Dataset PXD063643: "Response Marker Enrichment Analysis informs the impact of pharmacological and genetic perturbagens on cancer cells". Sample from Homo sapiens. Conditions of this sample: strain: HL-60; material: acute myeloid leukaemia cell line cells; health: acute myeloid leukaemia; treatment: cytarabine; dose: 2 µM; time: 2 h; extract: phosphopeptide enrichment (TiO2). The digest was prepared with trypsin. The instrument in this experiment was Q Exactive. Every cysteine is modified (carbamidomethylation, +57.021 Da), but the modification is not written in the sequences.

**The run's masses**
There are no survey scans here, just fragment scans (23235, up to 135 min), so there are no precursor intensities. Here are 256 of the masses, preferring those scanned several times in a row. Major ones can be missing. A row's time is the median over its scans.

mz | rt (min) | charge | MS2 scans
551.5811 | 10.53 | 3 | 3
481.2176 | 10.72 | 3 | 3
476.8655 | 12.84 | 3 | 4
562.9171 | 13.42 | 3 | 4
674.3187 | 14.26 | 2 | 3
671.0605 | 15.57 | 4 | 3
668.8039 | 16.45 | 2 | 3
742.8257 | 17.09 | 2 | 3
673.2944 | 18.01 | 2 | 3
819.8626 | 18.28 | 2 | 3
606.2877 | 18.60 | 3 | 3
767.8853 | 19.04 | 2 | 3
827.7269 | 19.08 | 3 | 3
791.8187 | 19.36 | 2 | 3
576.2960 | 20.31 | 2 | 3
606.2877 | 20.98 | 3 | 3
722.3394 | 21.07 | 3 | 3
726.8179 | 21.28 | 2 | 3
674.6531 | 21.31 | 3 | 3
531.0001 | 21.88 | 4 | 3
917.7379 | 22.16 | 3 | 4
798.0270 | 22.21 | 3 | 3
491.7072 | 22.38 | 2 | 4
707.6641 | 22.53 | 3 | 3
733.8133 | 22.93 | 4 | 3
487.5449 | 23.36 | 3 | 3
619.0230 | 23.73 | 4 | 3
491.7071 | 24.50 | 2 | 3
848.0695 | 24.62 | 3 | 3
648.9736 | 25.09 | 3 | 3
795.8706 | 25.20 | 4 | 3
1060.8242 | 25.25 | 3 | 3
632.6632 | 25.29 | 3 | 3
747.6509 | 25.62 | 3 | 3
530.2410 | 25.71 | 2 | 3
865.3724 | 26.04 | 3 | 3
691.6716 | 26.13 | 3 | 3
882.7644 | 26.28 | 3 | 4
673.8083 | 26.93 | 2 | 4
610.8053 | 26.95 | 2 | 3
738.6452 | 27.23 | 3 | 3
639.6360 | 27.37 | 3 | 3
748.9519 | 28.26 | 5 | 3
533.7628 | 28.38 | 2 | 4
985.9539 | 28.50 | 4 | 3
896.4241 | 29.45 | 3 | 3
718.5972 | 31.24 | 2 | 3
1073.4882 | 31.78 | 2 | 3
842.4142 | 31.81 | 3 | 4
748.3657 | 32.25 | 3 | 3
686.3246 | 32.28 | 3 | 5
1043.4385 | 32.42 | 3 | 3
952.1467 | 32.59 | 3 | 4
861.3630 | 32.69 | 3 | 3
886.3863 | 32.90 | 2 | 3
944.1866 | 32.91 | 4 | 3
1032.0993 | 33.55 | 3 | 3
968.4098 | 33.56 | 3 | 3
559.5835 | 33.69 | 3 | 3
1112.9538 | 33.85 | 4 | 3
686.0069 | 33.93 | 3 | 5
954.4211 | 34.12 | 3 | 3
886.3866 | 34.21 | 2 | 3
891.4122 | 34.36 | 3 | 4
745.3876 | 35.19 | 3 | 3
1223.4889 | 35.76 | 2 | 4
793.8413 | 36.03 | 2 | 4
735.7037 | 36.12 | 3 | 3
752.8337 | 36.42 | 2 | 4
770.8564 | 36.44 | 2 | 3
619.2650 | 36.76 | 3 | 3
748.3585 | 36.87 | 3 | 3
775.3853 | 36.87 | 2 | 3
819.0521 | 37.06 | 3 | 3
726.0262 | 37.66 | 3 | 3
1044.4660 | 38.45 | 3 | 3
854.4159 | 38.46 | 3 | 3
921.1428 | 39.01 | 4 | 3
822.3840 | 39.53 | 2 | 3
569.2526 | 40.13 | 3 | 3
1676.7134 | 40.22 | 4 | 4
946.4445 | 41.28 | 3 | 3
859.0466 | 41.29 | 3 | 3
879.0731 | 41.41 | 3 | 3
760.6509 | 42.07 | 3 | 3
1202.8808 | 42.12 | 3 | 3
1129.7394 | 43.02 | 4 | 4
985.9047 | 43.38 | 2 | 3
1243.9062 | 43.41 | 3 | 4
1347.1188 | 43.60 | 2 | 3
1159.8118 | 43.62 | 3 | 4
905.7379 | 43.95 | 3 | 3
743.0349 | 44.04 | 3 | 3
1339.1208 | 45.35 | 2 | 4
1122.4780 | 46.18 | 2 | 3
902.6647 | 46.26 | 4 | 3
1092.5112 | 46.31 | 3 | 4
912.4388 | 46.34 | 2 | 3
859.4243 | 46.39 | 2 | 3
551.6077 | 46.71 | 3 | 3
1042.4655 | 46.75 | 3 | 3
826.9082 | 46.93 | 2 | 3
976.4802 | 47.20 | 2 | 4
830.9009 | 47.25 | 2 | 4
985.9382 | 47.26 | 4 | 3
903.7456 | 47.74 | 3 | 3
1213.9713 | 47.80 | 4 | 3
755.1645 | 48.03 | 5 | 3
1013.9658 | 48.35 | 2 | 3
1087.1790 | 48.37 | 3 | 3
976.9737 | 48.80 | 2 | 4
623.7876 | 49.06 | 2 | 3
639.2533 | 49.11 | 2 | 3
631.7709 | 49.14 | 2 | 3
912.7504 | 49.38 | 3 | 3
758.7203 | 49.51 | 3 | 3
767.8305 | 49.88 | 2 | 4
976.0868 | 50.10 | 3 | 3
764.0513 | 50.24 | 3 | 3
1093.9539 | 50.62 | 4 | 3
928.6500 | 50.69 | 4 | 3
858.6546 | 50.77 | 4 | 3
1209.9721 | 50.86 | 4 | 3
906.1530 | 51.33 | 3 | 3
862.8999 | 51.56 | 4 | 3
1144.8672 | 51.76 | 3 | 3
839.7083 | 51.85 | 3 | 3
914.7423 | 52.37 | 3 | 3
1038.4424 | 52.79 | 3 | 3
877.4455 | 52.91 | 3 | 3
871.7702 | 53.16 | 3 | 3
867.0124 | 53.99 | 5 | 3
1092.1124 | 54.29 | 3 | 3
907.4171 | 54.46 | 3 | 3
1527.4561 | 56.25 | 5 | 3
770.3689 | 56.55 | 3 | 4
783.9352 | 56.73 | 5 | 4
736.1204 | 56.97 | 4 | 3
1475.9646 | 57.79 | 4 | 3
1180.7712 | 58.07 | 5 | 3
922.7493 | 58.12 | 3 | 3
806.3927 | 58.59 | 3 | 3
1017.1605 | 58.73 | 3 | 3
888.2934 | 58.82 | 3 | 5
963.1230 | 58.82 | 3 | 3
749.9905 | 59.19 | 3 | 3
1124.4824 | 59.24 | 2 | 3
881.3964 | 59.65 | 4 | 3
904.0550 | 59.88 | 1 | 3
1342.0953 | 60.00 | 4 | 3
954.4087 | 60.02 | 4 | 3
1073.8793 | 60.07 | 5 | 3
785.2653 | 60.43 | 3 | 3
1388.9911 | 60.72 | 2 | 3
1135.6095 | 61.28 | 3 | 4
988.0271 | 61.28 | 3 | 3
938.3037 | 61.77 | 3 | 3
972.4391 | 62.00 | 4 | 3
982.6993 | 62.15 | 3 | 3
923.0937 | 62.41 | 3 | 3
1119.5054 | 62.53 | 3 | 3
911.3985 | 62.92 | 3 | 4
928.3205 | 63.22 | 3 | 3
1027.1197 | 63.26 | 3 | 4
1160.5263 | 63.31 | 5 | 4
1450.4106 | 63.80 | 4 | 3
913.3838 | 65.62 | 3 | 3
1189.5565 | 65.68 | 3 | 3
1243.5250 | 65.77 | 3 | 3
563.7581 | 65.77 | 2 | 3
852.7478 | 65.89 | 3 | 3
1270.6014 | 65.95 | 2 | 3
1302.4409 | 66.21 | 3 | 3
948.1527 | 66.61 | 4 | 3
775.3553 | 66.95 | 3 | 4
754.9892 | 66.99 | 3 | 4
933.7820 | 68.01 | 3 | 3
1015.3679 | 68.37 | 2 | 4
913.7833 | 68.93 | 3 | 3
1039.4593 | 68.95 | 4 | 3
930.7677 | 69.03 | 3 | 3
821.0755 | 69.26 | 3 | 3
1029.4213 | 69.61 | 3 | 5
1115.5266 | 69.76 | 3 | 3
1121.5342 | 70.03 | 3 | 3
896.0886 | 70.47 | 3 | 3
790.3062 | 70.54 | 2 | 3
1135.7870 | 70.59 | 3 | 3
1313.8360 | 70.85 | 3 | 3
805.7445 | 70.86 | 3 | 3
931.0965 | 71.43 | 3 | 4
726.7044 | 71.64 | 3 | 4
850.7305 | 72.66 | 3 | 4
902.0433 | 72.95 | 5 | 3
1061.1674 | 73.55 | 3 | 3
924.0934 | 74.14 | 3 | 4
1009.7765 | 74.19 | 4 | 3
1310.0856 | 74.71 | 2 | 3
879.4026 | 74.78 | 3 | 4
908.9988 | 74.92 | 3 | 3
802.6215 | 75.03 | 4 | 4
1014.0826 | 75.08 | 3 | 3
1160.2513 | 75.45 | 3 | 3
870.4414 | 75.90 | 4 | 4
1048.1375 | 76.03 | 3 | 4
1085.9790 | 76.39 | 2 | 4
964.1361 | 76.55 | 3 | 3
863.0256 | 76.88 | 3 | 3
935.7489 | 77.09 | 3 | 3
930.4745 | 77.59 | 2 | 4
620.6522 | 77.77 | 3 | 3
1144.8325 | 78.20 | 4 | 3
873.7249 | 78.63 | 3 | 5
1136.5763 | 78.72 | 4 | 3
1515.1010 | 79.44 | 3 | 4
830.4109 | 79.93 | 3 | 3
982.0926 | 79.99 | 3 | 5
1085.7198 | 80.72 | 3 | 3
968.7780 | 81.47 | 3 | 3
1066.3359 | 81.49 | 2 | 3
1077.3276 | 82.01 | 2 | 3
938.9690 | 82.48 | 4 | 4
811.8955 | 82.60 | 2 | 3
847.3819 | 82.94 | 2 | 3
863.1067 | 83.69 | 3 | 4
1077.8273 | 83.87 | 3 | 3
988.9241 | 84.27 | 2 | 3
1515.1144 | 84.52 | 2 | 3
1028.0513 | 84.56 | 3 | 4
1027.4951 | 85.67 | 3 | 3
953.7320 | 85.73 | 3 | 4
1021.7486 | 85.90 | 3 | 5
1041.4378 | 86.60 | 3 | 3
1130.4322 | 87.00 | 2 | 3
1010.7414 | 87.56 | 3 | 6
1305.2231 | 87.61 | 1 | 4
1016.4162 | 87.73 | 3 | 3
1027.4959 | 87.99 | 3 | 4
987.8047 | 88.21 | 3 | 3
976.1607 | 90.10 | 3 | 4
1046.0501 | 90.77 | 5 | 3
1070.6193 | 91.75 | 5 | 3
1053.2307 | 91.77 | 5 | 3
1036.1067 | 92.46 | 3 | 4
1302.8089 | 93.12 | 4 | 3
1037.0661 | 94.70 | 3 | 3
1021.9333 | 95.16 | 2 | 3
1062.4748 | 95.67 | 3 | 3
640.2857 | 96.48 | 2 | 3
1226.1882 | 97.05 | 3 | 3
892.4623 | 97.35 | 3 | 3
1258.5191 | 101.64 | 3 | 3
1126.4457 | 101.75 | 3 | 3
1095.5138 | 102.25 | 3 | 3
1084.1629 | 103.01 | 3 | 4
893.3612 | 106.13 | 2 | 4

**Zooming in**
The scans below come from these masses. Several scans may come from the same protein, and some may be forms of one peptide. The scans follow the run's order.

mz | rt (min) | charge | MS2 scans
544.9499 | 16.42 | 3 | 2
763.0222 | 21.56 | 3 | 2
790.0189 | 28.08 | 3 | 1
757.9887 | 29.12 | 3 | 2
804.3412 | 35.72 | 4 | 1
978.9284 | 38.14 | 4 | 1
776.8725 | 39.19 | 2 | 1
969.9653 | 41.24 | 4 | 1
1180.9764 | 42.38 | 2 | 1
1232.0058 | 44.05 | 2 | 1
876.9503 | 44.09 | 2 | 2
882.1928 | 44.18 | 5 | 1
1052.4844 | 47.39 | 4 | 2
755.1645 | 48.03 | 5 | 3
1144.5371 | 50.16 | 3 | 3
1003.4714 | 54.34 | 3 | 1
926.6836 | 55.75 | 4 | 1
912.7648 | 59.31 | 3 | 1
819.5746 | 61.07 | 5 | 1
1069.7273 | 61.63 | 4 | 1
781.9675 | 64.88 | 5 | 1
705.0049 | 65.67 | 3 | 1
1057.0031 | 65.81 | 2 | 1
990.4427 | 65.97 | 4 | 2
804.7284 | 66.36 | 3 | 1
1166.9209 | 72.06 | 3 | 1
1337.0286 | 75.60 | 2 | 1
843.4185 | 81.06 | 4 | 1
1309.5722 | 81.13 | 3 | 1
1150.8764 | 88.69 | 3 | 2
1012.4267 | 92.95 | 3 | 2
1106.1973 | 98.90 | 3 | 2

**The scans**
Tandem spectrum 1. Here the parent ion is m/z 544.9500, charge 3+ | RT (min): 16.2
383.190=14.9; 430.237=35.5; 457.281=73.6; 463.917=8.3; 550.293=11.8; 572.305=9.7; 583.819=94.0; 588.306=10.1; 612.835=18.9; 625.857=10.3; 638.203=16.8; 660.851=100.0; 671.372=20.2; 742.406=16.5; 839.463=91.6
Assigned peaks: 839.463 -> y9+ | 457.281 -> y5+ | 671.372 -> y7+ | 742.406 -> y8+ | 383.190 -> internal PAVD | 625.857 -> y13++ | 572.305 -> y6+
Putative peptide: KSS[Phospho]PSVKPAVDPAAAK, 60%; else KS[Phospho]SPSVKPAVDPAAAK, 20%; else KSSPS[Phospho]VKPAVDPAAAK, 5%
The site of the modification is ambiguous.

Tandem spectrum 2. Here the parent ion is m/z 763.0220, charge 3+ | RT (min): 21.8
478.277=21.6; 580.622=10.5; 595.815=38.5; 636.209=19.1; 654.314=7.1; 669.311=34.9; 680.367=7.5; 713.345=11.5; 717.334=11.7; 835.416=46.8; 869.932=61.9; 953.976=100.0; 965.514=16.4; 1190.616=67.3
Assigned peaks: 953.976 -> y19-H3PO4++ | 1190.616 -> y11+ | 869.932 -> y17-H3PO4++ | 835.416 -> y16++ | 595.815 -> y11++ | 478.277 -> y4+ | 965.514 -> y9+ | 680.367 -> y6+
Putative peptide: GPGAPAS[Phospho]PSASHPQGLDTTPKPH, 90%

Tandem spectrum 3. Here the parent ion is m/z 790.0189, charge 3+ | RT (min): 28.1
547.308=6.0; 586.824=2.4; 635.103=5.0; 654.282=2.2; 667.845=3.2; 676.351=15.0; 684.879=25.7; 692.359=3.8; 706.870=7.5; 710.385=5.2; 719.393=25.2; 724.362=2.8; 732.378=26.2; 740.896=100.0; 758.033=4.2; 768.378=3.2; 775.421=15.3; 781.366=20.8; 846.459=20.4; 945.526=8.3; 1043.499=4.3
Assigned peaks: 846.459 -> y8+ | 775.421 -> y7+ | 676.351 -> y6+ | 945.526 -> y9+ | 547.308 -> y5+
Putative peptide: NAS[Phospho]MNTQHGTATEVAVETTTPK, 15%; else NASMNTQHGT[Phospho]ATEVAVETTTPK, 15%; else NASMNTQHGTAT[Phospho]EVAVETTTPK, 15%; else NASMNT[Phospho]QHGTATEVAVETTTPK, 10%; else something unlisted, 45%
The site of the modification is ambiguous.

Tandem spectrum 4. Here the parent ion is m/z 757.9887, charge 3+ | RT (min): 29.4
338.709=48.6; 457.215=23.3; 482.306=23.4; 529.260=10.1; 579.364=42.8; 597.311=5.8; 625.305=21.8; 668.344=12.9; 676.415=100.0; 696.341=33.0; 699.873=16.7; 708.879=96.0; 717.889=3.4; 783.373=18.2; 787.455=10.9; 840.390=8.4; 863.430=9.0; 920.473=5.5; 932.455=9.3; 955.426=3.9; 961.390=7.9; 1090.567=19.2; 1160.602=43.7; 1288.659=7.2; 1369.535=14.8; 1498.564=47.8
Assigned peaks: 676.415 -> y6+ | 338.709 -> y6++ | 1498.564 -> b15-H3PO4+ | 579.364 -> y5+ | 696.341 -> b7+ | 482.306 -> y4+ | 457.215 -> b4+ | 625.305 -> b6+ | 783.373 -> b8+ | 1369.535 -> b14-H3PO4+ | 668.344 -> a7+ | 787.455 -> y7-H2O+ | 840.390 -> b9+ | 597.311 -> a6+ | 920.473 -> y8+ | 955.426 -> b10+
Putative peptide: RGDQPAASGDS[Phospho]DDDEPPPLPR, 99%

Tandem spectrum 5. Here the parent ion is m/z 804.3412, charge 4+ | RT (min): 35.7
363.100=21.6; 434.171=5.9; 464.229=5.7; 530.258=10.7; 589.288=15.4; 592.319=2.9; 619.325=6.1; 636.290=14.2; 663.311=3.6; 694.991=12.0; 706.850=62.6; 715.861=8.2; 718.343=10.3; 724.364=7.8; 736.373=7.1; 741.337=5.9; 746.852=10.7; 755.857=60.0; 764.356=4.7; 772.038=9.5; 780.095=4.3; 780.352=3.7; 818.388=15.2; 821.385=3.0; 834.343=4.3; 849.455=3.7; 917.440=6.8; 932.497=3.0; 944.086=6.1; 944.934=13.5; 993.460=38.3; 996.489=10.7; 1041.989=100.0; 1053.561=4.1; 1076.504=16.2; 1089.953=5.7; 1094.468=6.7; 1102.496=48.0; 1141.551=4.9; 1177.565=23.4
Assigned peaks: 1041.989 -> y17++ | 993.460 -> y16++ | 1177.565 -> y9+ | 363.100 -> b3+ | 1076.504 -> y18-H3PO4++ | 589.288 -> y9++ | 818.388 -> y6+ | 944.934 -> y15++ | 694.991 -> y17+++ | 530.258 -> y4+ | 917.440 -> y7+
Putative peptide: CSDVSELSSS[Phospho]PPGPYHQEPYVCKPEER, 65%; else CSDVS[Phospho]ELSSSPPGPYHQEPYVCKPEER, 10%; else CSDVSELS[Phospho]SSPPGPYHQEPYVCKPEER, 10%; else something unlisted, 15%
The site of the modification is ambiguous.

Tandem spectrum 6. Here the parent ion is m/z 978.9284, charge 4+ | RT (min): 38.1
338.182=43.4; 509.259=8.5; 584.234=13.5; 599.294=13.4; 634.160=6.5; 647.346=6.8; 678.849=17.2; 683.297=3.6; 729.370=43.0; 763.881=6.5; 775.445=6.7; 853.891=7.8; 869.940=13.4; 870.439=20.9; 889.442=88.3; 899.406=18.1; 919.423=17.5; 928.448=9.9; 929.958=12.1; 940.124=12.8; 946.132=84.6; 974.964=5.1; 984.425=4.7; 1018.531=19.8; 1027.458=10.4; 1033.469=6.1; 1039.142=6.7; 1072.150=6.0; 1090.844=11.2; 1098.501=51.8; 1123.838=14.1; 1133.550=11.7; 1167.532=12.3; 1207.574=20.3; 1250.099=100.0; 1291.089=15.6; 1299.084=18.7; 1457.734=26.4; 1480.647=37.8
Assigned peaks: 729.370 -> y13++ | 1480.647 -> b14-H2O+ | 1457.734 -> y13+ | 1207.574 -> y22-H3PO4++ | 1018.531 -> y9+ | 919.423 -> b9+ | 1291.089 -> y23-H2O++ | 584.234 -> b6-H2O+ | 1133.550 -> y10+ | 928.448 -> y17-H3PO4++ | 647.346 -> y6+ | 775.445 -> y7+ | 763.881 -> y14-H3PO4++ | 683.297 -> b7-H2O+
Putative peptide: EGETQGVAFEHESPADFQNSQS[Phospho]PVQDQDKSQLSGR, 85%; else EGETQGVAFEHESPADFQNS[Phospho]QSPVQDQDKSQLSGR, 5%
The site of the modification is ambiguous.

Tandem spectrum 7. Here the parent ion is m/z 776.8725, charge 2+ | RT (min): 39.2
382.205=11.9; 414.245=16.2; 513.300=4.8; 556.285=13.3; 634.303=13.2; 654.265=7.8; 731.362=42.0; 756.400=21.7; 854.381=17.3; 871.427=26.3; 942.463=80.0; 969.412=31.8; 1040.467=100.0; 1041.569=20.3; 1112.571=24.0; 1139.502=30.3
Assigned peaks: 942.463 -> y9-H3PO4+ | 969.412 -> y8+ | 1139.502 -> y10+ | 871.427 -> y8-H3PO4+ | 1112.571 -> y11-H3PO4+ | 756.400 -> y7-H3PO4+ | 854.381 -> y7+ | 556.285 -> y5-H3PO4+ | 654.265 -> y5+ | 513.300 -> b6+
Putative peptide: ALSAAVADSLTNS[Phospho]PR, 75%; else ALSAAVADSLT[Phospho]NSPR, 15%
The site of the modification is ambiguous.

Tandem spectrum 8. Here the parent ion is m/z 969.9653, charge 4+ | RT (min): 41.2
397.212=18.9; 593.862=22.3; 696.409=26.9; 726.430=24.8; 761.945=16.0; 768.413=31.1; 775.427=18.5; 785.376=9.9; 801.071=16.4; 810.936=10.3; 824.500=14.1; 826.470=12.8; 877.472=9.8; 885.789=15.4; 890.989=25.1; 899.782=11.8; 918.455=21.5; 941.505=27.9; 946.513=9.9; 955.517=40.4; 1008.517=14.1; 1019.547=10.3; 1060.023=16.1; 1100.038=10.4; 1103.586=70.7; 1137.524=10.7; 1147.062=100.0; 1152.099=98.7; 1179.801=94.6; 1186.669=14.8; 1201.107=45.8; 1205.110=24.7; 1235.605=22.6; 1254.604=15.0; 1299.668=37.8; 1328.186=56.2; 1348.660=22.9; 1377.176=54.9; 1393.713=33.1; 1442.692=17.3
Assigned peaks: 1152.099 -> y21-H3PO4++ | 1103.586 -> y20-H3PO4++ | 1377.176 -> y25-H3PO4++ | 1201.107 -> y21++ | 955.517 -> y17-H3PO4++ | 696.409 -> y6+ | 890.989 -> y16-H3PO4++ | 726.430 -> y13-H3PO4++ | 1348.660 -> y24-H3PO4++ | 1235.605 -> y22-H3PO4++ | 593.862 -> y10++ | 775.427 -> y13++ | 1442.692 -> y26-H3PO4++ | 801.071 -> y21+++ | 1060.023 -> y18-NH3++ | 761.945 -> y14-H3PO4++ | 1008.517 -> b10-H2O+ | 824.500 -> y7+ | 826.470 -> y15-H3PO4++ | 1019.547 -> y18-H3PO4++ | 810.936 -> y14++ | 877.472 -> b9-H2O+
Putative peptide: QLPALDGSLMGPES[Phospho]PPAQEEEAPVS[Phospho]PHKKPAPQKR, 90%

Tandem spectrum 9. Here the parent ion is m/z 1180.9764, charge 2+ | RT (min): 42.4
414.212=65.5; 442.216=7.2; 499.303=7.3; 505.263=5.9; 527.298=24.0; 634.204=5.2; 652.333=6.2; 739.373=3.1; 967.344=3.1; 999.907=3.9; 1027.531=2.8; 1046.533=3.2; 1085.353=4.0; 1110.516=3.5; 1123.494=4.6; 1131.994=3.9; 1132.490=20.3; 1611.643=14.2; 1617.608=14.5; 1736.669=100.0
Assigned peaks: 1736.669 -> y15-H3PO4+ | 414.212 -> b3+ | 527.298 -> b4+ | 1611.643 -> b14-H3PO4+ | 499.303 -> a4+ | 652.333 -> y5+ | 505.263 -> y4+ | 1123.494 -> b10-H3PO4+ | 1131.994 -> precursor-H3PO4++ | 739.373 -> b6+
Putative peptide: IYHLPDAES[Phospho]DEDEDFKEQT, 90%

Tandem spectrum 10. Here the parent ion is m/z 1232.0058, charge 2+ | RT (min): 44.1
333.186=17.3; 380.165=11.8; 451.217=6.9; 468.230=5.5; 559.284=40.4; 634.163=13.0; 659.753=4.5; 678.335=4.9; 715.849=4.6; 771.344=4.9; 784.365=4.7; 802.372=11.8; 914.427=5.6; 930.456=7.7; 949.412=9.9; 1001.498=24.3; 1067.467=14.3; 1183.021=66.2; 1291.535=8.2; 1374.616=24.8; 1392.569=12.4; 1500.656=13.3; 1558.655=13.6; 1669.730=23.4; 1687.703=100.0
Assigned peaks: 1687.703 -> y14-H3PO4+ | 1183.021 -> precursor-H3PO4++ | 559.284 -> y4+ | 1374.616 -> y11+ | 1001.498 -> y8+ | 333.186 -> y2+ | 1558.655 -> y13-H3PO4+ | 380.165 -> b3+ | 802.372 -> y6+ | 930.456 -> y7+ | 678.335 -> b6+ | 784.365 -> y6-H2O+
Putative peptide: TMFAQVES[Phospho]DDEEAKNEPEWK, 90%

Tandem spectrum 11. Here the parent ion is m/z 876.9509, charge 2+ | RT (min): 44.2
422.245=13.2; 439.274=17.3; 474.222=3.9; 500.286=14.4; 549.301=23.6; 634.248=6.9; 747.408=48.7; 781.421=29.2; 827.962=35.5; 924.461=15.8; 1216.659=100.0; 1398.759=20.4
Assigned peaks: 1216.659 -> y12+ | 747.408 -> y7+ | 827.962 -> precursor-H3PO4++ | 549.301 -> y5+ | 1398.759 -> y14-H3PO4+ | 439.274 -> b4-H3PO4+
Putative peptide: KQS[Phospho]LPATSIPTPASFK, 90%

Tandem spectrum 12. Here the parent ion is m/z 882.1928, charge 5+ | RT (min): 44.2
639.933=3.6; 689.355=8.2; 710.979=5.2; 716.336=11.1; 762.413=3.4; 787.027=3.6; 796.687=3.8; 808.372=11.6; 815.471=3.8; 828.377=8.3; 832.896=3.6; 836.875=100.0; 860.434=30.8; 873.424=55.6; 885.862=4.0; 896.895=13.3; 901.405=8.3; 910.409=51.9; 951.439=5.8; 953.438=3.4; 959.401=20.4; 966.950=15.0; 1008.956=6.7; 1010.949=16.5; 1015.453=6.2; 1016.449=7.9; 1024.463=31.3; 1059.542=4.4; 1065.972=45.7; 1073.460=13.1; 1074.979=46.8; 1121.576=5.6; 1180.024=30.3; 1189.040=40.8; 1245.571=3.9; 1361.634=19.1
Assigned peaks: 836.875 -> y15-H3PO4++ | 910.409 -> y16-H3PO4++ | 1074.979 -> b20++ | 1065.972 -> b20-H2O++ | 1189.040 -> b22++ | 1024.463 -> y18-H3PO4++ | 1180.024 -> b22-H2O++ | 959.401 -> y16++ | 966.950 -> y17-H3PO4++ | 1073.460 -> y18++ | 808.372 -> y14-H3PO4++ | 716.336 -> y12++ | 1008.956 -> b19-NH3++ | 951.439 -> b18-NH3++ | 1059.542 -> y9+ | 885.862 -> y15++ | 1245.571 -> b23++ | 815.471 -> y7+ | 639.933 -> y16+++
Putative peptide: QVEPPAKKPATPAEDDEDDDIDLFGS[Phospho]DNEEEDKEAAQLR, 60%; else something unlisted, 40%

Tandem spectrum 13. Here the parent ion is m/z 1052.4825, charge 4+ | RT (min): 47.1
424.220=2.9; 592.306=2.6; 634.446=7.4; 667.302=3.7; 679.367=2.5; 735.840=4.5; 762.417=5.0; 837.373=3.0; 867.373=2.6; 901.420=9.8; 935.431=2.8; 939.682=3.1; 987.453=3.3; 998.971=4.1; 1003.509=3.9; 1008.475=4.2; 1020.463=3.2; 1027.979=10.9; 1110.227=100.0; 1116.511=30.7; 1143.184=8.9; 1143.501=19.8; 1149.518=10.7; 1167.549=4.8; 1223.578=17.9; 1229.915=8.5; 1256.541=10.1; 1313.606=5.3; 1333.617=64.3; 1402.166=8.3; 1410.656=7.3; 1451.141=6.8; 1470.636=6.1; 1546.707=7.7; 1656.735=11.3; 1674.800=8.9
Assigned peaks: 1333.617 -> y12+ | 1116.511 -> y31+++ | 1027.979 -> precursor-H3PO4++++ | 1149.518 -> y10+ | 901.420 -> y16++ | 1410.656 -> y26++ | 1313.606 -> y24++ | 762.417 -> b9-H3PO4+ | 735.840 -> y13++ | 667.302 -> y12++ | 424.220 -> b5-H3PO4+ | 592.306 -> b7-H3PO4+
Putative peptide: SGPLS[Phospho]PAAVPGNQMPPRPPSGQSDSIMHPSMNQSSIAQDR, 50%; else S[Phospho]GPLSPAAVPGNQMPPRPPSGQSDSIMHPSMNQSSIAQDR, 10%; else something unlisted, 40%
The site of the modification is ambiguous.

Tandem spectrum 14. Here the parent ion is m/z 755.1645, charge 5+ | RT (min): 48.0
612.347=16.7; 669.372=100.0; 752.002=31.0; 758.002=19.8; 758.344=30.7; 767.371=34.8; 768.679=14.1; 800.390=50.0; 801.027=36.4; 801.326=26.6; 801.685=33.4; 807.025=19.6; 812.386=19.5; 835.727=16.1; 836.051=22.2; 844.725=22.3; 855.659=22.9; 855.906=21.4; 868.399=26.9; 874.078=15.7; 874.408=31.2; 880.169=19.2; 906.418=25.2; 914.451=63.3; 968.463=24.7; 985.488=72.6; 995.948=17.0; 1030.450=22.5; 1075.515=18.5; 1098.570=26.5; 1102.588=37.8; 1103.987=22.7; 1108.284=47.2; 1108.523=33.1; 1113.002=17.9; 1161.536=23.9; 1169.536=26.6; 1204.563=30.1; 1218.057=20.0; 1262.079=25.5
Assigned peaks: 669.372 -> y7+ | 985.488 -> y10+ | 914.451 -> y9+ | 767.371 -> y15++ | 1098.570 -> y11+ | 968.463 -> y10-NH3+ | 612.347 -> y6+
Putative peptide: AAIPPPVYEEQDRPRS[Phospho]PTGPSNSFLANMGGTVAHK, 35%; else AAIPPPVYEEQDRPRSPT[Phospho]GPSNSFLANMGGTVAHK, 5%; else AAIPPPVY[Phospho]EEQDRPRSPTGPSNSFLANMGGTVAHK, 5%; else AAIPPPVYEEQDRPRSPTGPS[Phospho]NSFLANMGGTVAHK, 5%; else something unlisted, 50%
The site of the modification is ambiguous.

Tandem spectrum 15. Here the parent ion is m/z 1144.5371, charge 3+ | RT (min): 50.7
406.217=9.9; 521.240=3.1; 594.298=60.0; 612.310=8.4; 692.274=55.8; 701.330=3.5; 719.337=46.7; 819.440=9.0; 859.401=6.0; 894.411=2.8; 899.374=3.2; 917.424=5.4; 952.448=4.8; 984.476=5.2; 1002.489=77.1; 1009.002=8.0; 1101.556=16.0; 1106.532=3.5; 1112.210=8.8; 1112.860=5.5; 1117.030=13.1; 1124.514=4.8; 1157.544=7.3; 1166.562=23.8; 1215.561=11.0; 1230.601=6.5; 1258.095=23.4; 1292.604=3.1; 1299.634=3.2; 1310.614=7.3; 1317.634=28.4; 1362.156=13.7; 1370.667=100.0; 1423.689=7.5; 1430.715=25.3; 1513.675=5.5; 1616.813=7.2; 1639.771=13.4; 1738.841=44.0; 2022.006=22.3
Assigned peaks: 1002.489 -> b9+ | 1258.095 -> y23++ | 1009.002 -> y18++ | 1157.544 -> y21++ | 1616.813 -> y30-H3PO4++ | 1230.601 -> b22++ | 984.476 -> b9-H2O+ | 952.448 -> y17++ | 894.411 -> y16-NH3++
Putative peptide: VQPGCYLPSNPEAIVLDIDYKSGT[Phospho]PMQSAAK with an M+2 precursor, 30%; else VQPGCYLPSNPEAIVLDIDYKSGTPMQS[Phospho]AAK with an M+2 precursor, 10%; else VQPGCYLPSNPEAIVLDIDYKS[Phospho]GTPMQSAAK with an M+2 precursor, 10%; else something unlisted, 50%
The site of the modification is ambiguous.

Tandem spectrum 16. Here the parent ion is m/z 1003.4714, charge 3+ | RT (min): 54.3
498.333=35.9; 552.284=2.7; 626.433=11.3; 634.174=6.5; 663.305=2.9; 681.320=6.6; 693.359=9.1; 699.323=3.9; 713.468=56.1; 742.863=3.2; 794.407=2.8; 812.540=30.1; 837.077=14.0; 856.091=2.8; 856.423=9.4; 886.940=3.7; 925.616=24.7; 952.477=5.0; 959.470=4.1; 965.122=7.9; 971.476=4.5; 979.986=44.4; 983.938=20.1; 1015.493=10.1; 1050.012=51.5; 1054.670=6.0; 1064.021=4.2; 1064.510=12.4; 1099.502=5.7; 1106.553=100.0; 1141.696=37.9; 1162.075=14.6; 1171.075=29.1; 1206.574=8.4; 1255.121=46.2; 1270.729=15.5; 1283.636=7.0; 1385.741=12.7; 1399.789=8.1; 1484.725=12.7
Assigned peaks: 1106.553 -> y20-H3PO4++ | 713.468 -> y6+ | 1050.012 -> y19-H3PO4++ | 1255.121 -> y23-H3PO4++ | 979.986 -> y17++ | 1141.696 -> y10+ | 498.333 -> y4+ | 812.540 -> y7+ | 1171.075 -> y21-H3PO4++ | 925.616 -> y8+ | 1270.729 -> y11+ | 626.433 -> y5+ | 1015.493 -> y18++ | 1206.574 -> y22-H3PO4++ | 1399.789 -> y12+ | 1283.636 -> y24-H3PO4++ | 681.320 -> b8-H2O+ | 1054.670 -> y9+ | 952.477 -> b11-H3PO4+ | 971.476 -> y17-NH3++ | 699.323 -> b8+ | 886.940 -> y15++ | 794.407 -> b9-H2O+ | 552.284 -> b7-H2O+
Putative peptide: LSGSGPAELS[Phospho]AGEDEEEESELVSKPLLR, 99%

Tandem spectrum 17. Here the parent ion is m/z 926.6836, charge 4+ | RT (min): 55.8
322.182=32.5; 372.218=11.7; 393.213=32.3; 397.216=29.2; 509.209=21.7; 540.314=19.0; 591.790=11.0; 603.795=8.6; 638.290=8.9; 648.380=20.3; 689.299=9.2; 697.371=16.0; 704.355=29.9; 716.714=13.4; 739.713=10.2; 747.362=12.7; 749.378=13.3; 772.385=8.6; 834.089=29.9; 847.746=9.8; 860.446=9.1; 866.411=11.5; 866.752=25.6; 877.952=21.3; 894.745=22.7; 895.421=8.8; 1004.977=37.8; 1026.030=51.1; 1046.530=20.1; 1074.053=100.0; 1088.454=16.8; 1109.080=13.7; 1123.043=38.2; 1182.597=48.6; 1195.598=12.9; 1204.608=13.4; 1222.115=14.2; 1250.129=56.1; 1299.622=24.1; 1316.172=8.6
Assigned peaks: 1074.053 -> y20-H3PO4++ | 1123.043 -> y20++ | 322.182 -> b3+ | 393.213 -> b4+ | 648.380 -> y12-H3PO4++ | 540.314 -> y5+ | 697.371 -> y12++ | 747.362 -> b8-H2O+ | 372.218 -> y3+ | 860.446 -> b9-H2O+
Putative peptide: [Gln->pyro-Glu]-QLPALDGSLMGPES[Phospho]PPAQEEEAPVS[Phospho]PHKKPAPQK, 35%; else [Gln->pyro-Glu]-QLPALDGS[Phospho]LMGPESPPAQEEEAPVS[Phospho]PHKKPAPQK, 25%; else something unlisted, 40%
The site of the modification is ambiguous.

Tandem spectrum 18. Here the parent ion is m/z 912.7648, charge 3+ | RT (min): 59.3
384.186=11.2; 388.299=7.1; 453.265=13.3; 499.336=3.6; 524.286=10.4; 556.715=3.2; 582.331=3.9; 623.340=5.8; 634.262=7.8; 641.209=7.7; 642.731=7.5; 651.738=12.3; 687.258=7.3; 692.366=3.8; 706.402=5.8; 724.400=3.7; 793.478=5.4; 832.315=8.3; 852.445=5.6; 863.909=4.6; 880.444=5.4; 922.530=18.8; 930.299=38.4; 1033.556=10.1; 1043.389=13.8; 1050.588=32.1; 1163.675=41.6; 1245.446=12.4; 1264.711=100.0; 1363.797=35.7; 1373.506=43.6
Assigned peaks: 1264.711 -> y10+ | 1373.506 -> b13+ | 1163.675 -> y9+ | 930.299 -> b8+ | 1363.797 -> y11+ | 1050.588 -> y8+ | 922.530 -> y7+ | 1043.389 -> b9+ | 1245.446 -> b11+ | 651.738 -> b12++ | 1033.556 -> y8-NH3+ | 832.315 -> b8-H3PO4+ | 641.209 -> b5+ | 642.731 -> b12-H2O++ | 687.258 -> b13++ | 388.299 -> y3+ | 793.478 -> y6+ | 582.331 -> y9++ | 556.715 -> b10-H2O++
Putative peptide: ARS[Phospho]MDSSDLSDGAVTLQEYLELKK, 75%; else ARSMDS[Phospho]SDLSDGAVTLQEYLELKK, 15%; else ARSMDSS[Phospho]DLSDGAVTLQEYLELKK, 5%
The site of the modification is ambiguous.

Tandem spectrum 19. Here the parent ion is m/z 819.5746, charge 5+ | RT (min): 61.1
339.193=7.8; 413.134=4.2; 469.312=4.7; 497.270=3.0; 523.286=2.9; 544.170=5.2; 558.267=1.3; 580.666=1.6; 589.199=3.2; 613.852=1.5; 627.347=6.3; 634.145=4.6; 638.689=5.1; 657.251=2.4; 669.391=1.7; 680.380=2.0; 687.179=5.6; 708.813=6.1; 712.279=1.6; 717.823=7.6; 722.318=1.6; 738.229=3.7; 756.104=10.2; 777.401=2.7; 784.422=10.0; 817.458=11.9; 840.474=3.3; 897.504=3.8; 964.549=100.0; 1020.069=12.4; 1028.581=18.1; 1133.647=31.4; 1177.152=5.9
Assigned peaks: 784.422 -> b7+ | 897.504 -> b8+ | 523.286 -> b5-H2O+ | 669.391 -> b6+
Putative peptide: QADIIKDLAKTNELDFWY[Phospho]PGAT[Phospho]HHVAANM[Oxidation]MVDFR, 20%; else QADIIKDLAKT[Phospho]NELDFWYPGAT[Phospho]HHVAANM[Oxidation]MVDFR, 15%; else QADIIKDLAKT[Phospho]NELDFWY[Phospho]PGATHHVAANM[Oxidation]MVDFR, 10%; else QADIIKDLAKT[Phospho]NELDFWY[Phospho]PGATHHVAANMM[Oxidation]VDFR, 10%; else something unlisted, 45%
The site of the modification is ambiguous.

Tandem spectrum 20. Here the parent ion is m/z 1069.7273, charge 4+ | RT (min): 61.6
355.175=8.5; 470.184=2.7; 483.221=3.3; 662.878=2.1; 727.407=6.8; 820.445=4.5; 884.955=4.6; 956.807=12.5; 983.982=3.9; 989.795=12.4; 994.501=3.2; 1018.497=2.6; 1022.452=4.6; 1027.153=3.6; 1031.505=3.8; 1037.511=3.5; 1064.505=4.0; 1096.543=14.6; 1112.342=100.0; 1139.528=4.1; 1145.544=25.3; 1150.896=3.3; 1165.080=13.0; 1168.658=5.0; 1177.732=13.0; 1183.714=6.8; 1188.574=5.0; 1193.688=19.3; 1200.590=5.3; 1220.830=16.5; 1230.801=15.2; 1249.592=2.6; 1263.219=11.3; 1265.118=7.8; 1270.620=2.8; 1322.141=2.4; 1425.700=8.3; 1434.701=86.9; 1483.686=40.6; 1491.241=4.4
Assigned peaks: 1483.686 -> y26-H3PO4++ | 1145.544 -> y20-H3PO4++ | 727.407 -> y12++ | 1168.658 -> y10+ | 884.955 -> y15++ | 820.445 -> y14++ | 983.982 -> y17-H3PO4++ | 483.221 -> b5-H2O+ | 1249.592 -> y22-H3PO4++ | 662.878 -> y11++
Putative peptide: EAATQEDPEQLPELEAHGVS[Phospho]ES[Phospho]EGEERPVAEEEILLR, 85%; else something unlisted, 15%

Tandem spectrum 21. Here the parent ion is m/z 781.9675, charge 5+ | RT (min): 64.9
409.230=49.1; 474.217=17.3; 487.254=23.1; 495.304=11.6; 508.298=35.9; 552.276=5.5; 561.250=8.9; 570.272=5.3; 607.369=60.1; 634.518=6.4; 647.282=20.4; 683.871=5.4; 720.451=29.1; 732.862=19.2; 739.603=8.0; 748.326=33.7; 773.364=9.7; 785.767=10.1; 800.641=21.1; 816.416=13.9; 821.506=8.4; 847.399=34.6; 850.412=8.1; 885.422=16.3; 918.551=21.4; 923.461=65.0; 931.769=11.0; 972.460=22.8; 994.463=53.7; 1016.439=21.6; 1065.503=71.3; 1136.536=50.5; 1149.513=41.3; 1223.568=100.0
Assigned peaks: 607.369 -> y5+ | 409.230 -> y3+ | 508.298 -> y4+ | 720.451 -> y6+ | 918.551 -> y8+ | 821.506 -> y7+
Putative peptide: GLQLT[Phospho]PGIGGMQQHFFDDEDRTVPST[Phospho]PTLVVPHR, 25%; else GLQLT[Phospho]PGIGGMQQHFFDDEDRTVPS[Phospho]TPTLVVPHR, 10%; else GLQLT[Phospho]PGIGGMQQHFFDDEDRT[Phospho]VPSTPTLVVPHR, 10%; else GLQLTPGIGGMQQHFFDDEDRT[Phospho]VPST[Phospho]PTLVVPHR, 5%; else something unlisted, 50%
The site of the modification is ambiguous.

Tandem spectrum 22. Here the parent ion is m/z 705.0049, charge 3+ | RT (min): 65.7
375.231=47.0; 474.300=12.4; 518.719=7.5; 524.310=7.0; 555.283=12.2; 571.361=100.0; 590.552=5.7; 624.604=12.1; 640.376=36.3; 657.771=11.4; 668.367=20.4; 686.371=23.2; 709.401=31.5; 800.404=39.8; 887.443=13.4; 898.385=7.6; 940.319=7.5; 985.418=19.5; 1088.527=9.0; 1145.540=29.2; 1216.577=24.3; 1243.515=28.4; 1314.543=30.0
Assigned peaks: 571.361 -> y5+ | 375.231 -> y3+ | 800.404 -> y7-H3PO4+ | 640.376 -> y6-H3PO4+ | 1314.543 -> y13+ | 1145.540 -> y12-H3PO4+ | 1243.515 -> y12+ | 1216.577 -> y13-H3PO4+ | 686.371 -> b7+ | 668.367 -> b7-H2O+ | 985.418 -> y8+ | 887.443 -> y8-H3PO4+ | 474.300 -> y4+ | 555.283 -> b6-H2O+ | 657.771 -> y13++ | 1088.527 -> y11-H3PO4+ | 898.385 -> y7+
Putative peptide: SGSIVELIAGGGSSCS[Phospho]PVLSR, 99%

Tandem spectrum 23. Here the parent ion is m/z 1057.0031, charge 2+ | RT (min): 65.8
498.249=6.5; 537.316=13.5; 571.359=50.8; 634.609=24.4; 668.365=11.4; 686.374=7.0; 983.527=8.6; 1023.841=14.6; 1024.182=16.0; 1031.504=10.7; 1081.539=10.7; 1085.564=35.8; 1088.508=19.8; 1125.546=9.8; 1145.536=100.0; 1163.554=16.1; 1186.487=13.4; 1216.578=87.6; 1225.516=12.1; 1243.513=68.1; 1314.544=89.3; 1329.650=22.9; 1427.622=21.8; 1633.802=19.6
Same neutral mass as scan 22, at another charge and at about the same time. Shared peaks include scan 22's b7+, y5+, y12+ and y13+.
Assigned peaks: 1145.536 -> y12-H3PO4+ | 1314.544 -> y13+ | 1216.578 -> y13-H3PO4+ | 1243.513 -> y12+ | 571.359 -> y5+ | 1329.650 -> y14-H3PO4+ | 1427.622 -> y14+ | 1088.508 -> y11-H3PO4+ | 1186.487 -> y11+ | 1225.516 -> y12-H2O+ | 668.365 -> b7-H2O+ | 1031.504 -> y10-H3PO4+ | 686.374 -> b7+
Putative peptide: SGSIVELIAGGGSSCS[Phospho]PVLSR, 65%; else SGSIVELIAGGGSS[Phospho]CSPVLSR, 15%; else SGSIVELIAGGGS[Phospho]SCSPVLSR, 5%
The site of the modification is ambiguous.

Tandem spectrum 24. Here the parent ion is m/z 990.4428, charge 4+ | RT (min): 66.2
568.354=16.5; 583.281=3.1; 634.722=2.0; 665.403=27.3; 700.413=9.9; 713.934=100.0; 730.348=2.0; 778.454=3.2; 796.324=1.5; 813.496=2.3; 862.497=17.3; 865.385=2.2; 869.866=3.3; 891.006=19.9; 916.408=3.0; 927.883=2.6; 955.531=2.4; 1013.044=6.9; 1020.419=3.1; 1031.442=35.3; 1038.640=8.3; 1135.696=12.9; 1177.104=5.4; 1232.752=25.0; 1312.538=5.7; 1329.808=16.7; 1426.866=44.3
Assigned peaks: 713.934 -> y13++ | 1426.866 -> y13+ | 1031.442 -> b9+ | 665.403 -> y12++ | 1232.752 -> y11+ | 891.006 -> y17++ | 862.497 -> y16++ | 1329.808 -> y12+ | 568.354 -> y10++ | 1135.696 -> y10+ | 700.413 -> y6+ | 1038.640 -> y9+ | 1013.044 -> y19++ | 1312.538 -> b12-H3PO4+ | 778.454 -> y14++ | 583.281 -> internal PVRDD | 916.408 -> b8+ | 955.531 -> y18++ | 813.496 -> y7+
Putative peptide: ADDFPVRDDPS[Phospho]DVT[Phospho]DEDEGPAEPPPPPKLPLPAFR, 90%

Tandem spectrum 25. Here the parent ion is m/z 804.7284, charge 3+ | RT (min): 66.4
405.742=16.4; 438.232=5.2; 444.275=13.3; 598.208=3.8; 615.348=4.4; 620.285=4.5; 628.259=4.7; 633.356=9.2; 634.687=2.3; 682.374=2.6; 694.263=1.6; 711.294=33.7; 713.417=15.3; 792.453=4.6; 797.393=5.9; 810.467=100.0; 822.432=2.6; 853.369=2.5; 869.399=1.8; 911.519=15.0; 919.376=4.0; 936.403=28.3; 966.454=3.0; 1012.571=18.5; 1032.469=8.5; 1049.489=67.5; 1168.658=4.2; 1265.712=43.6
Assigned peaks: 810.467 -> y8+ | 1049.489 -> b9-H3PO4+ | 1265.712 -> y13+ | 711.294 -> b6-H3PO4+ | 936.403 -> b8-H3PO4+ | 1012.571 -> y10+ | 405.742 -> y8++ | 713.417 -> y7+ | 911.519 -> y9+ | 444.275 -> y4+ | 633.356 -> y13++ | 628.259 -> internal PPCCL | 792.453 -> y8-H2O+ | 1168.658 -> y12+ | 598.208 -> b5-H3PO4+
Putative peptide: T[Phospho]PPCCLPQIPGVTTPPTAPLSK, 90%

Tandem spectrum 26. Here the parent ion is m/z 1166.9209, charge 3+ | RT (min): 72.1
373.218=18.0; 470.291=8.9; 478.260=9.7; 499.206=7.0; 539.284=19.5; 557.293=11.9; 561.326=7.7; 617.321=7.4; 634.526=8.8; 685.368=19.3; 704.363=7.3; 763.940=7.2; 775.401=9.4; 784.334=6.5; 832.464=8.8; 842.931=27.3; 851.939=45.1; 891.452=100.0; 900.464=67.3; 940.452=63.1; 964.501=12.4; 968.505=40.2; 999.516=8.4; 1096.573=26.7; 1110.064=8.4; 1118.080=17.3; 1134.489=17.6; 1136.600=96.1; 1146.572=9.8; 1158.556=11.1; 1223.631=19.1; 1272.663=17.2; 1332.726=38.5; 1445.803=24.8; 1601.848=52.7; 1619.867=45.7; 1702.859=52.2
Assigned peaks: 891.452 -> y17-H2O++ | 1136.600 -> b11+ | 900.464 -> y17++ | 1601.848 -> b16-H3PO4+ | 1702.859 -> y16+ | 851.939 -> y16++ | 968.505 -> b9+ | 1332.726 -> b13+ | 842.931 -> y16-H2O++ | 1445.803 -> b14+ | 539.284 -> y5-H2O+ | 1223.631 -> y11+ | 557.293 -> y5+ | 775.401 -> y7+ | 470.291 -> b4+ | 617.321 -> b12++ | 704.363 -> y6+
Putative peptide: KILDPNTGEPAPVLSS[Phospho]PPPADVSTFLAFPSPEK, 55%; else KILDPNTGEPAPVLS[Phospho]SPPPADVSTFLAFPSPEK, 15%; else KILDPNTGEPAPVLSSPPPADVST[Phospho]FLAFPSPEK, 15%; else KILDPNTGEPAPVLSSPPPADVS[Phospho]TFLAFPSPEK, 5%
The site of the modification is ambiguous.

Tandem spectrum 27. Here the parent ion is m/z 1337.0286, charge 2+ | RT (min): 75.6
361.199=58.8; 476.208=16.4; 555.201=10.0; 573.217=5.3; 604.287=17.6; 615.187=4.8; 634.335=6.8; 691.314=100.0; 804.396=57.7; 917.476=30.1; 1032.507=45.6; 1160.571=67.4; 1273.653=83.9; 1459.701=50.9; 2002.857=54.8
Assigned peaks: 691.314 -> y5+ | 1273.653 -> y10+ | 1160.571 -> y9+ | 361.199 -> y2+ | 804.396 -> y6+ | 2002.857 -> y17-H3PO4+ | 1459.701 -> y12+ | 1032.507 -> y8+ | 917.476 -> y7+ | 604.287 -> y4+ | 555.201 -> b5-H2O+ | 573.217 -> b5+
Putative peptide: EEENADS[Phospho]DDEGELQDLLSQDWR, 90%

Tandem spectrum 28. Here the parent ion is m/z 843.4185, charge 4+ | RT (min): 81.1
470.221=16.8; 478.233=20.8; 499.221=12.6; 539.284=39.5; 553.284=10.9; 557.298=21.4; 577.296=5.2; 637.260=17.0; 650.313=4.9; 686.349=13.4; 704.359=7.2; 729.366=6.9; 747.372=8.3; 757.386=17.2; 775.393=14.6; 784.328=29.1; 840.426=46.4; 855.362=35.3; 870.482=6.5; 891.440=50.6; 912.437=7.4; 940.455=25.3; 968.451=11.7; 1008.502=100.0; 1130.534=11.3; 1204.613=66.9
Assigned peaks: 1008.502 -> b10+ | 1204.613 -> b12+ | 840.426 -> b8+ | 539.284 -> y5-H3PO4+ | 855.362 -> y7+ | 784.328 -> y6+ | 940.455 -> y17++ | 478.233 -> internal PPPAD | 757.386 -> y7-H3PO4+ | 637.260 -> y5+ | 686.349 -> y6-H3PO4+ | 968.451 -> y8+ | 870.482 -> y8-H3PO4+ | 577.296 -> internal PPPADV
Putative peptide: ILDPNTGEPAPVLSSPPPADVSTFLAFPS[Phospho]PEK, 90%

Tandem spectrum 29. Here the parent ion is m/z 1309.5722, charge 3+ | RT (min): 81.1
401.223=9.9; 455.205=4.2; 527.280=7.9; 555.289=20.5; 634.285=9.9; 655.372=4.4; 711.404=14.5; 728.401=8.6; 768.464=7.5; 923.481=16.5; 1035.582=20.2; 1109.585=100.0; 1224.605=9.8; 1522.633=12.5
Assigned peaks: 1109.585 -> y10+ | 555.289 -> y10++ | 711.404 -> internal PEDLKK | 401.223 -> b3+ | 1224.605 -> y11+ | 527.280 -> y5+ | 768.464 -> y7+ | 655.372 -> y6+
Putative peptide: LWTLSANDMEDDSMDLIDS[Phospho]DELLDPEDLKKPDPA, 20%; else LWTLS[Phospho]ANDMEDDSMDLIDSDELLDPEDLKKPDPA, 15%; else LWTLSANDMEDDS[Phospho]MDLIDSDELLDPEDLKKPDPA, 15%; else LWT[Phospho]LSANDMEDDSMDLIDSDELLDPEDLKKPDPA, 5%; else something unlisted, 45%
The site of the modification is ambiguous.

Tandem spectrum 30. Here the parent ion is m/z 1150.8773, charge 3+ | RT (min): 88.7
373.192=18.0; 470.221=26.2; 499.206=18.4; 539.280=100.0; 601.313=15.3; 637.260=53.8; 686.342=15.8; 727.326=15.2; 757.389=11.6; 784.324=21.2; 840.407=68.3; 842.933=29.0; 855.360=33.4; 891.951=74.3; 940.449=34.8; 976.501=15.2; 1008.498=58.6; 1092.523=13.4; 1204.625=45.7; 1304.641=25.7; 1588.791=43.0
Relative to scan 28, this peptide measures about 79.97 Da heavier. The peaks in common include scan 28's b8+, b10+, b12+, y5+, y6+, y7+ and y17++.
Assigned peaks: 539.280 -> y5-H3PO4+ | 840.407 -> b8+ | 1008.498 -> b10+ | 637.260 -> y5+ | 1204.625 -> b12+ | 940.449 -> y17++ | 855.360 -> y7+ | 842.933 -> y16-H3PO4++ | 470.221 -> internal PADVS | 784.324 -> y6+ | 686.342 -> y6-H3PO4+ | 757.389 -> y7-H3PO4+
Putative peptide: ILDPNTGEPAPVLSS[Phospho]PPPADVSTFLAFPS[Phospho]PEK, 70%; else ILDPNTGEPAPVLS[Phospho]SPPPADVSTFLAFPS[Phospho]PEK, 20%
The site of the modification is ambiguous.

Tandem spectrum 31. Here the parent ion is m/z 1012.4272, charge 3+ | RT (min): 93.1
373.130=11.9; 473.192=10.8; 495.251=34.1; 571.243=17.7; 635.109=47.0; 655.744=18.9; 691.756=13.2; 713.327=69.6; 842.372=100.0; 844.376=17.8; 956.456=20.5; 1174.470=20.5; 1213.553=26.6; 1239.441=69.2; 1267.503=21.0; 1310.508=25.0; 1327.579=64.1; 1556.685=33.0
Assigned peaks: 842.372 -> y7+ | 713.327 -> y6+ | 1239.441 -> b11+ | 1327.579 -> y11+ | 495.251 -> y4+
Putative peptide: ALGLQDS[Phospho]DDEDAAVDIDEQIESMFNSK, 60%; else something unlisted, 40%

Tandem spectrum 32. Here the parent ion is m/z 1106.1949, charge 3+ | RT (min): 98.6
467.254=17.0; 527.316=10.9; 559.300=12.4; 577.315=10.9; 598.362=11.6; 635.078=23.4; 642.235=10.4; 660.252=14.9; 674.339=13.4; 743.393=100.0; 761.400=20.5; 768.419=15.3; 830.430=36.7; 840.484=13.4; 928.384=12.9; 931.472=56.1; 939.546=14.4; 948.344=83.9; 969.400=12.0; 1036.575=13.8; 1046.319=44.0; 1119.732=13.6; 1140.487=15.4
Assigned peaks: 743.393 -> y7-H2O+ | 931.472 -> y9-H3PO4+ | 830.430 -> y8-H3PO4+ | 761.400 -> y7+ | 467.254 -> b5-H2O+ | 1140.487 -> y10-NH3+ | 939.546 -> b9+ | 840.484 -> b8+ | 928.384 -> y8+ | 559.300 -> y5-H2O+ | 598.362 -> b6+ | 577.315 -> y5+
Putative peptide: ATLQALLEVVASDDGDVLDSFQTS[Phospho]PSTESLK, 50%; else ATLQALLEVVASDDGDVLDSFQTSPS[Phospho]TESLK, 5%; else something unlisted, 45%
The site of the modification is ambiguous.

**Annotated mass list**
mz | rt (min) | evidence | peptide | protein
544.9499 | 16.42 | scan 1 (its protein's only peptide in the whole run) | KSS[Phospho]PSVKPAVDPAAAK (site uncertain) | CIAPIN1 (rests on one peptide)
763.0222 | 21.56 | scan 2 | GPGAPAS[Phospho]PSASHPQGLDTTPKPH | ARHGAP4
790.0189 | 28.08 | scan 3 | NAS[Phospho]MNTQHGTATEVAVETTTPK (only a guess) | BAZ1B, if the peptide is right
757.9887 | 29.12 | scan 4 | RGDQPAASGDS[Phospho]DDDEPPPLPR | PGRMC1
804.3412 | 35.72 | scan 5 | CSDVSELSSS[Phospho]PPGPYHQEPYVCKPEER (site uncertain) | PRKAB1
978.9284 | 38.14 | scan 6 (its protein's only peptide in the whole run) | EGETQGVAFEHESPADFQNSQS[Phospho]PVQDQDKSQLSGR (site uncertain) | RBM6 (rests on one peptide)
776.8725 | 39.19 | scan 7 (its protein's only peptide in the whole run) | ALSAAVADSLTNS[Phospho]PR (site uncertain) | GSE1 (rests on one peptide)
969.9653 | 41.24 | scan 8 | QLPALDGSLMGPES[Phospho]PPAQEEEAPVS[Phospho]PHKKPAPQKR | KRI1
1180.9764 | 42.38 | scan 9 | IYHLPDAES[Phospho]DEDEDFKEQT | SEPTIN2
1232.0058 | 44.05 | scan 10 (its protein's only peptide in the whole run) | TMFAQVES[Phospho]DDEEAKNEPEWK | WDR70 (rests on one peptide)
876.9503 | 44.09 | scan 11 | KQS[Phospho]LPATSIPTPASFK | RANBP2
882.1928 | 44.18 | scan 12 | QVEPPAKKPATPAEDDEDDDIDLFGS[Phospho]DNEEEDKEAAQLR (uncertain) | EEF1D, if the peptide is right
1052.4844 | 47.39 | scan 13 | SGPLS[Phospho]PAAVPGNQMPPRPPSGQSDSIMHPSMNQSSIAQDR (uncertain) | ARID1A, if the peptide is right
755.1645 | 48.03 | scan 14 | AAIPPPVYEEQDRPRS[Phospho]PTGPSNSFLANMGGTVAHK (only a guess) | RBM17, if the peptide is right
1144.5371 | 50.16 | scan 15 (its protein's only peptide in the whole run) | VQPGCYLPSNPEAIVLDIDYKSGT[Phospho]PMQSAAK with an M+2 precursor (only a guess) | PI4KA, if the peptide is right (rests on one peptide)
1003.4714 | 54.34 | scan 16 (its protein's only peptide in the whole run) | LSGSGPAELS[Phospho]AGEDEEEESELVSKPLLR | ARHGAP9 (rests on one peptide)
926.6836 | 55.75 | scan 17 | [Gln->pyro-Glu]-QLPALDGSLMGPES[Phospho]PPAQEEEAPVS[Phospho]PHKKPAPQK (only a guess) | KRI1, if the peptide is right
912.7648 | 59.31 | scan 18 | ARS[Phospho]MDSSDLSDGAVTLQEYLELKK (site uncertain) | GIT1
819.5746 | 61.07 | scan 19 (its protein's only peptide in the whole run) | QADIIKDLAKTNELDFWY[Phospho]PGAT[Phospho]HHVAANM[Oxidation]MVDFR (only a guess) | CPA3, if the peptide is right (rests on one peptide)
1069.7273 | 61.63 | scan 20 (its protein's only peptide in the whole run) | EAATQEDPEQLPELEAHGVS[Phospho]ES[Phospho]EGEERPVAEEEILLR | UTP14A (rests on one peptide)
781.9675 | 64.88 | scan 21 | GLQLT[Phospho]PGIGGMQQHFFDDEDRTVPST[Phospho]PTLVVPHR (only a guess) | TPR, if the peptide is right
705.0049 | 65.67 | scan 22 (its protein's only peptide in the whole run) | SGSIVELIAGGGSSCS[Phospho]PVLSR | HTT (rests on one peptide)
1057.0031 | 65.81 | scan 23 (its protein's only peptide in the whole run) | SGSIVELIAGGGSSCS[Phospho]PVLSR (site uncertain) | HTT (rests on one peptide)
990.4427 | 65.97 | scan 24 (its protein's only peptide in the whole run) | ADDFPVRDDPS[Phospho]DVT[Phospho]DEDEGPAEPPPPPKLPLPAFR | RABL6 (rests on one peptide)
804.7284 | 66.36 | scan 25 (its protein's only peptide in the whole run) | T[Phospho]PPCCLPQIPGVTTPPTAPLSK | EIF4EBP3 (rests on one peptide)
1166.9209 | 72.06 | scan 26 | KILDPNTGEPAPVLSS[Phospho]PPPADVSTFLAFPSPEK (site uncertain) | RANGAP1
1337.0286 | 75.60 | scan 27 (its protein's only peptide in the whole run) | EEENADS[Phospho]DDEGELQDLLSQDWR | ZNF830 (rests on one peptide)
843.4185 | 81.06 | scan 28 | ILDPNTGEPAPVLSSPPPADVSTFLAFPS[Phospho]PEK | RANGAP1
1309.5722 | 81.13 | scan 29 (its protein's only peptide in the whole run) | LWTLSANDMEDDSMDLIDS[Phospho]DELLDPEDLKKPDPA (only a guess) | CIAPIN1, if the peptide is right (rests on one peptide)
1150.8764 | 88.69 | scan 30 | ILDPNTGEPAPVLSS[Phospho]PPPADVSTFLAFPS[Phospho]PEK (site uncertain) | RANGAP1
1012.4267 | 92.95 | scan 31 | ALGLQDS[Phospho]DDEDAAVDIDEQIESMFNSK (uncertain) | DDX46, if the peptide is right
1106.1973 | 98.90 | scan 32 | ATLQALLEVVASDDGDVLDSFQTS[Phospho]PSTESLK (only a guess) | ARHGAP4, if the peptide is right

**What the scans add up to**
- Scans 26, 28 and 30: 2 peptides of Ran GTPase-activating protein 1 (RANGAP1, P46060). These scans cover residues 413-445 of its 587 residues.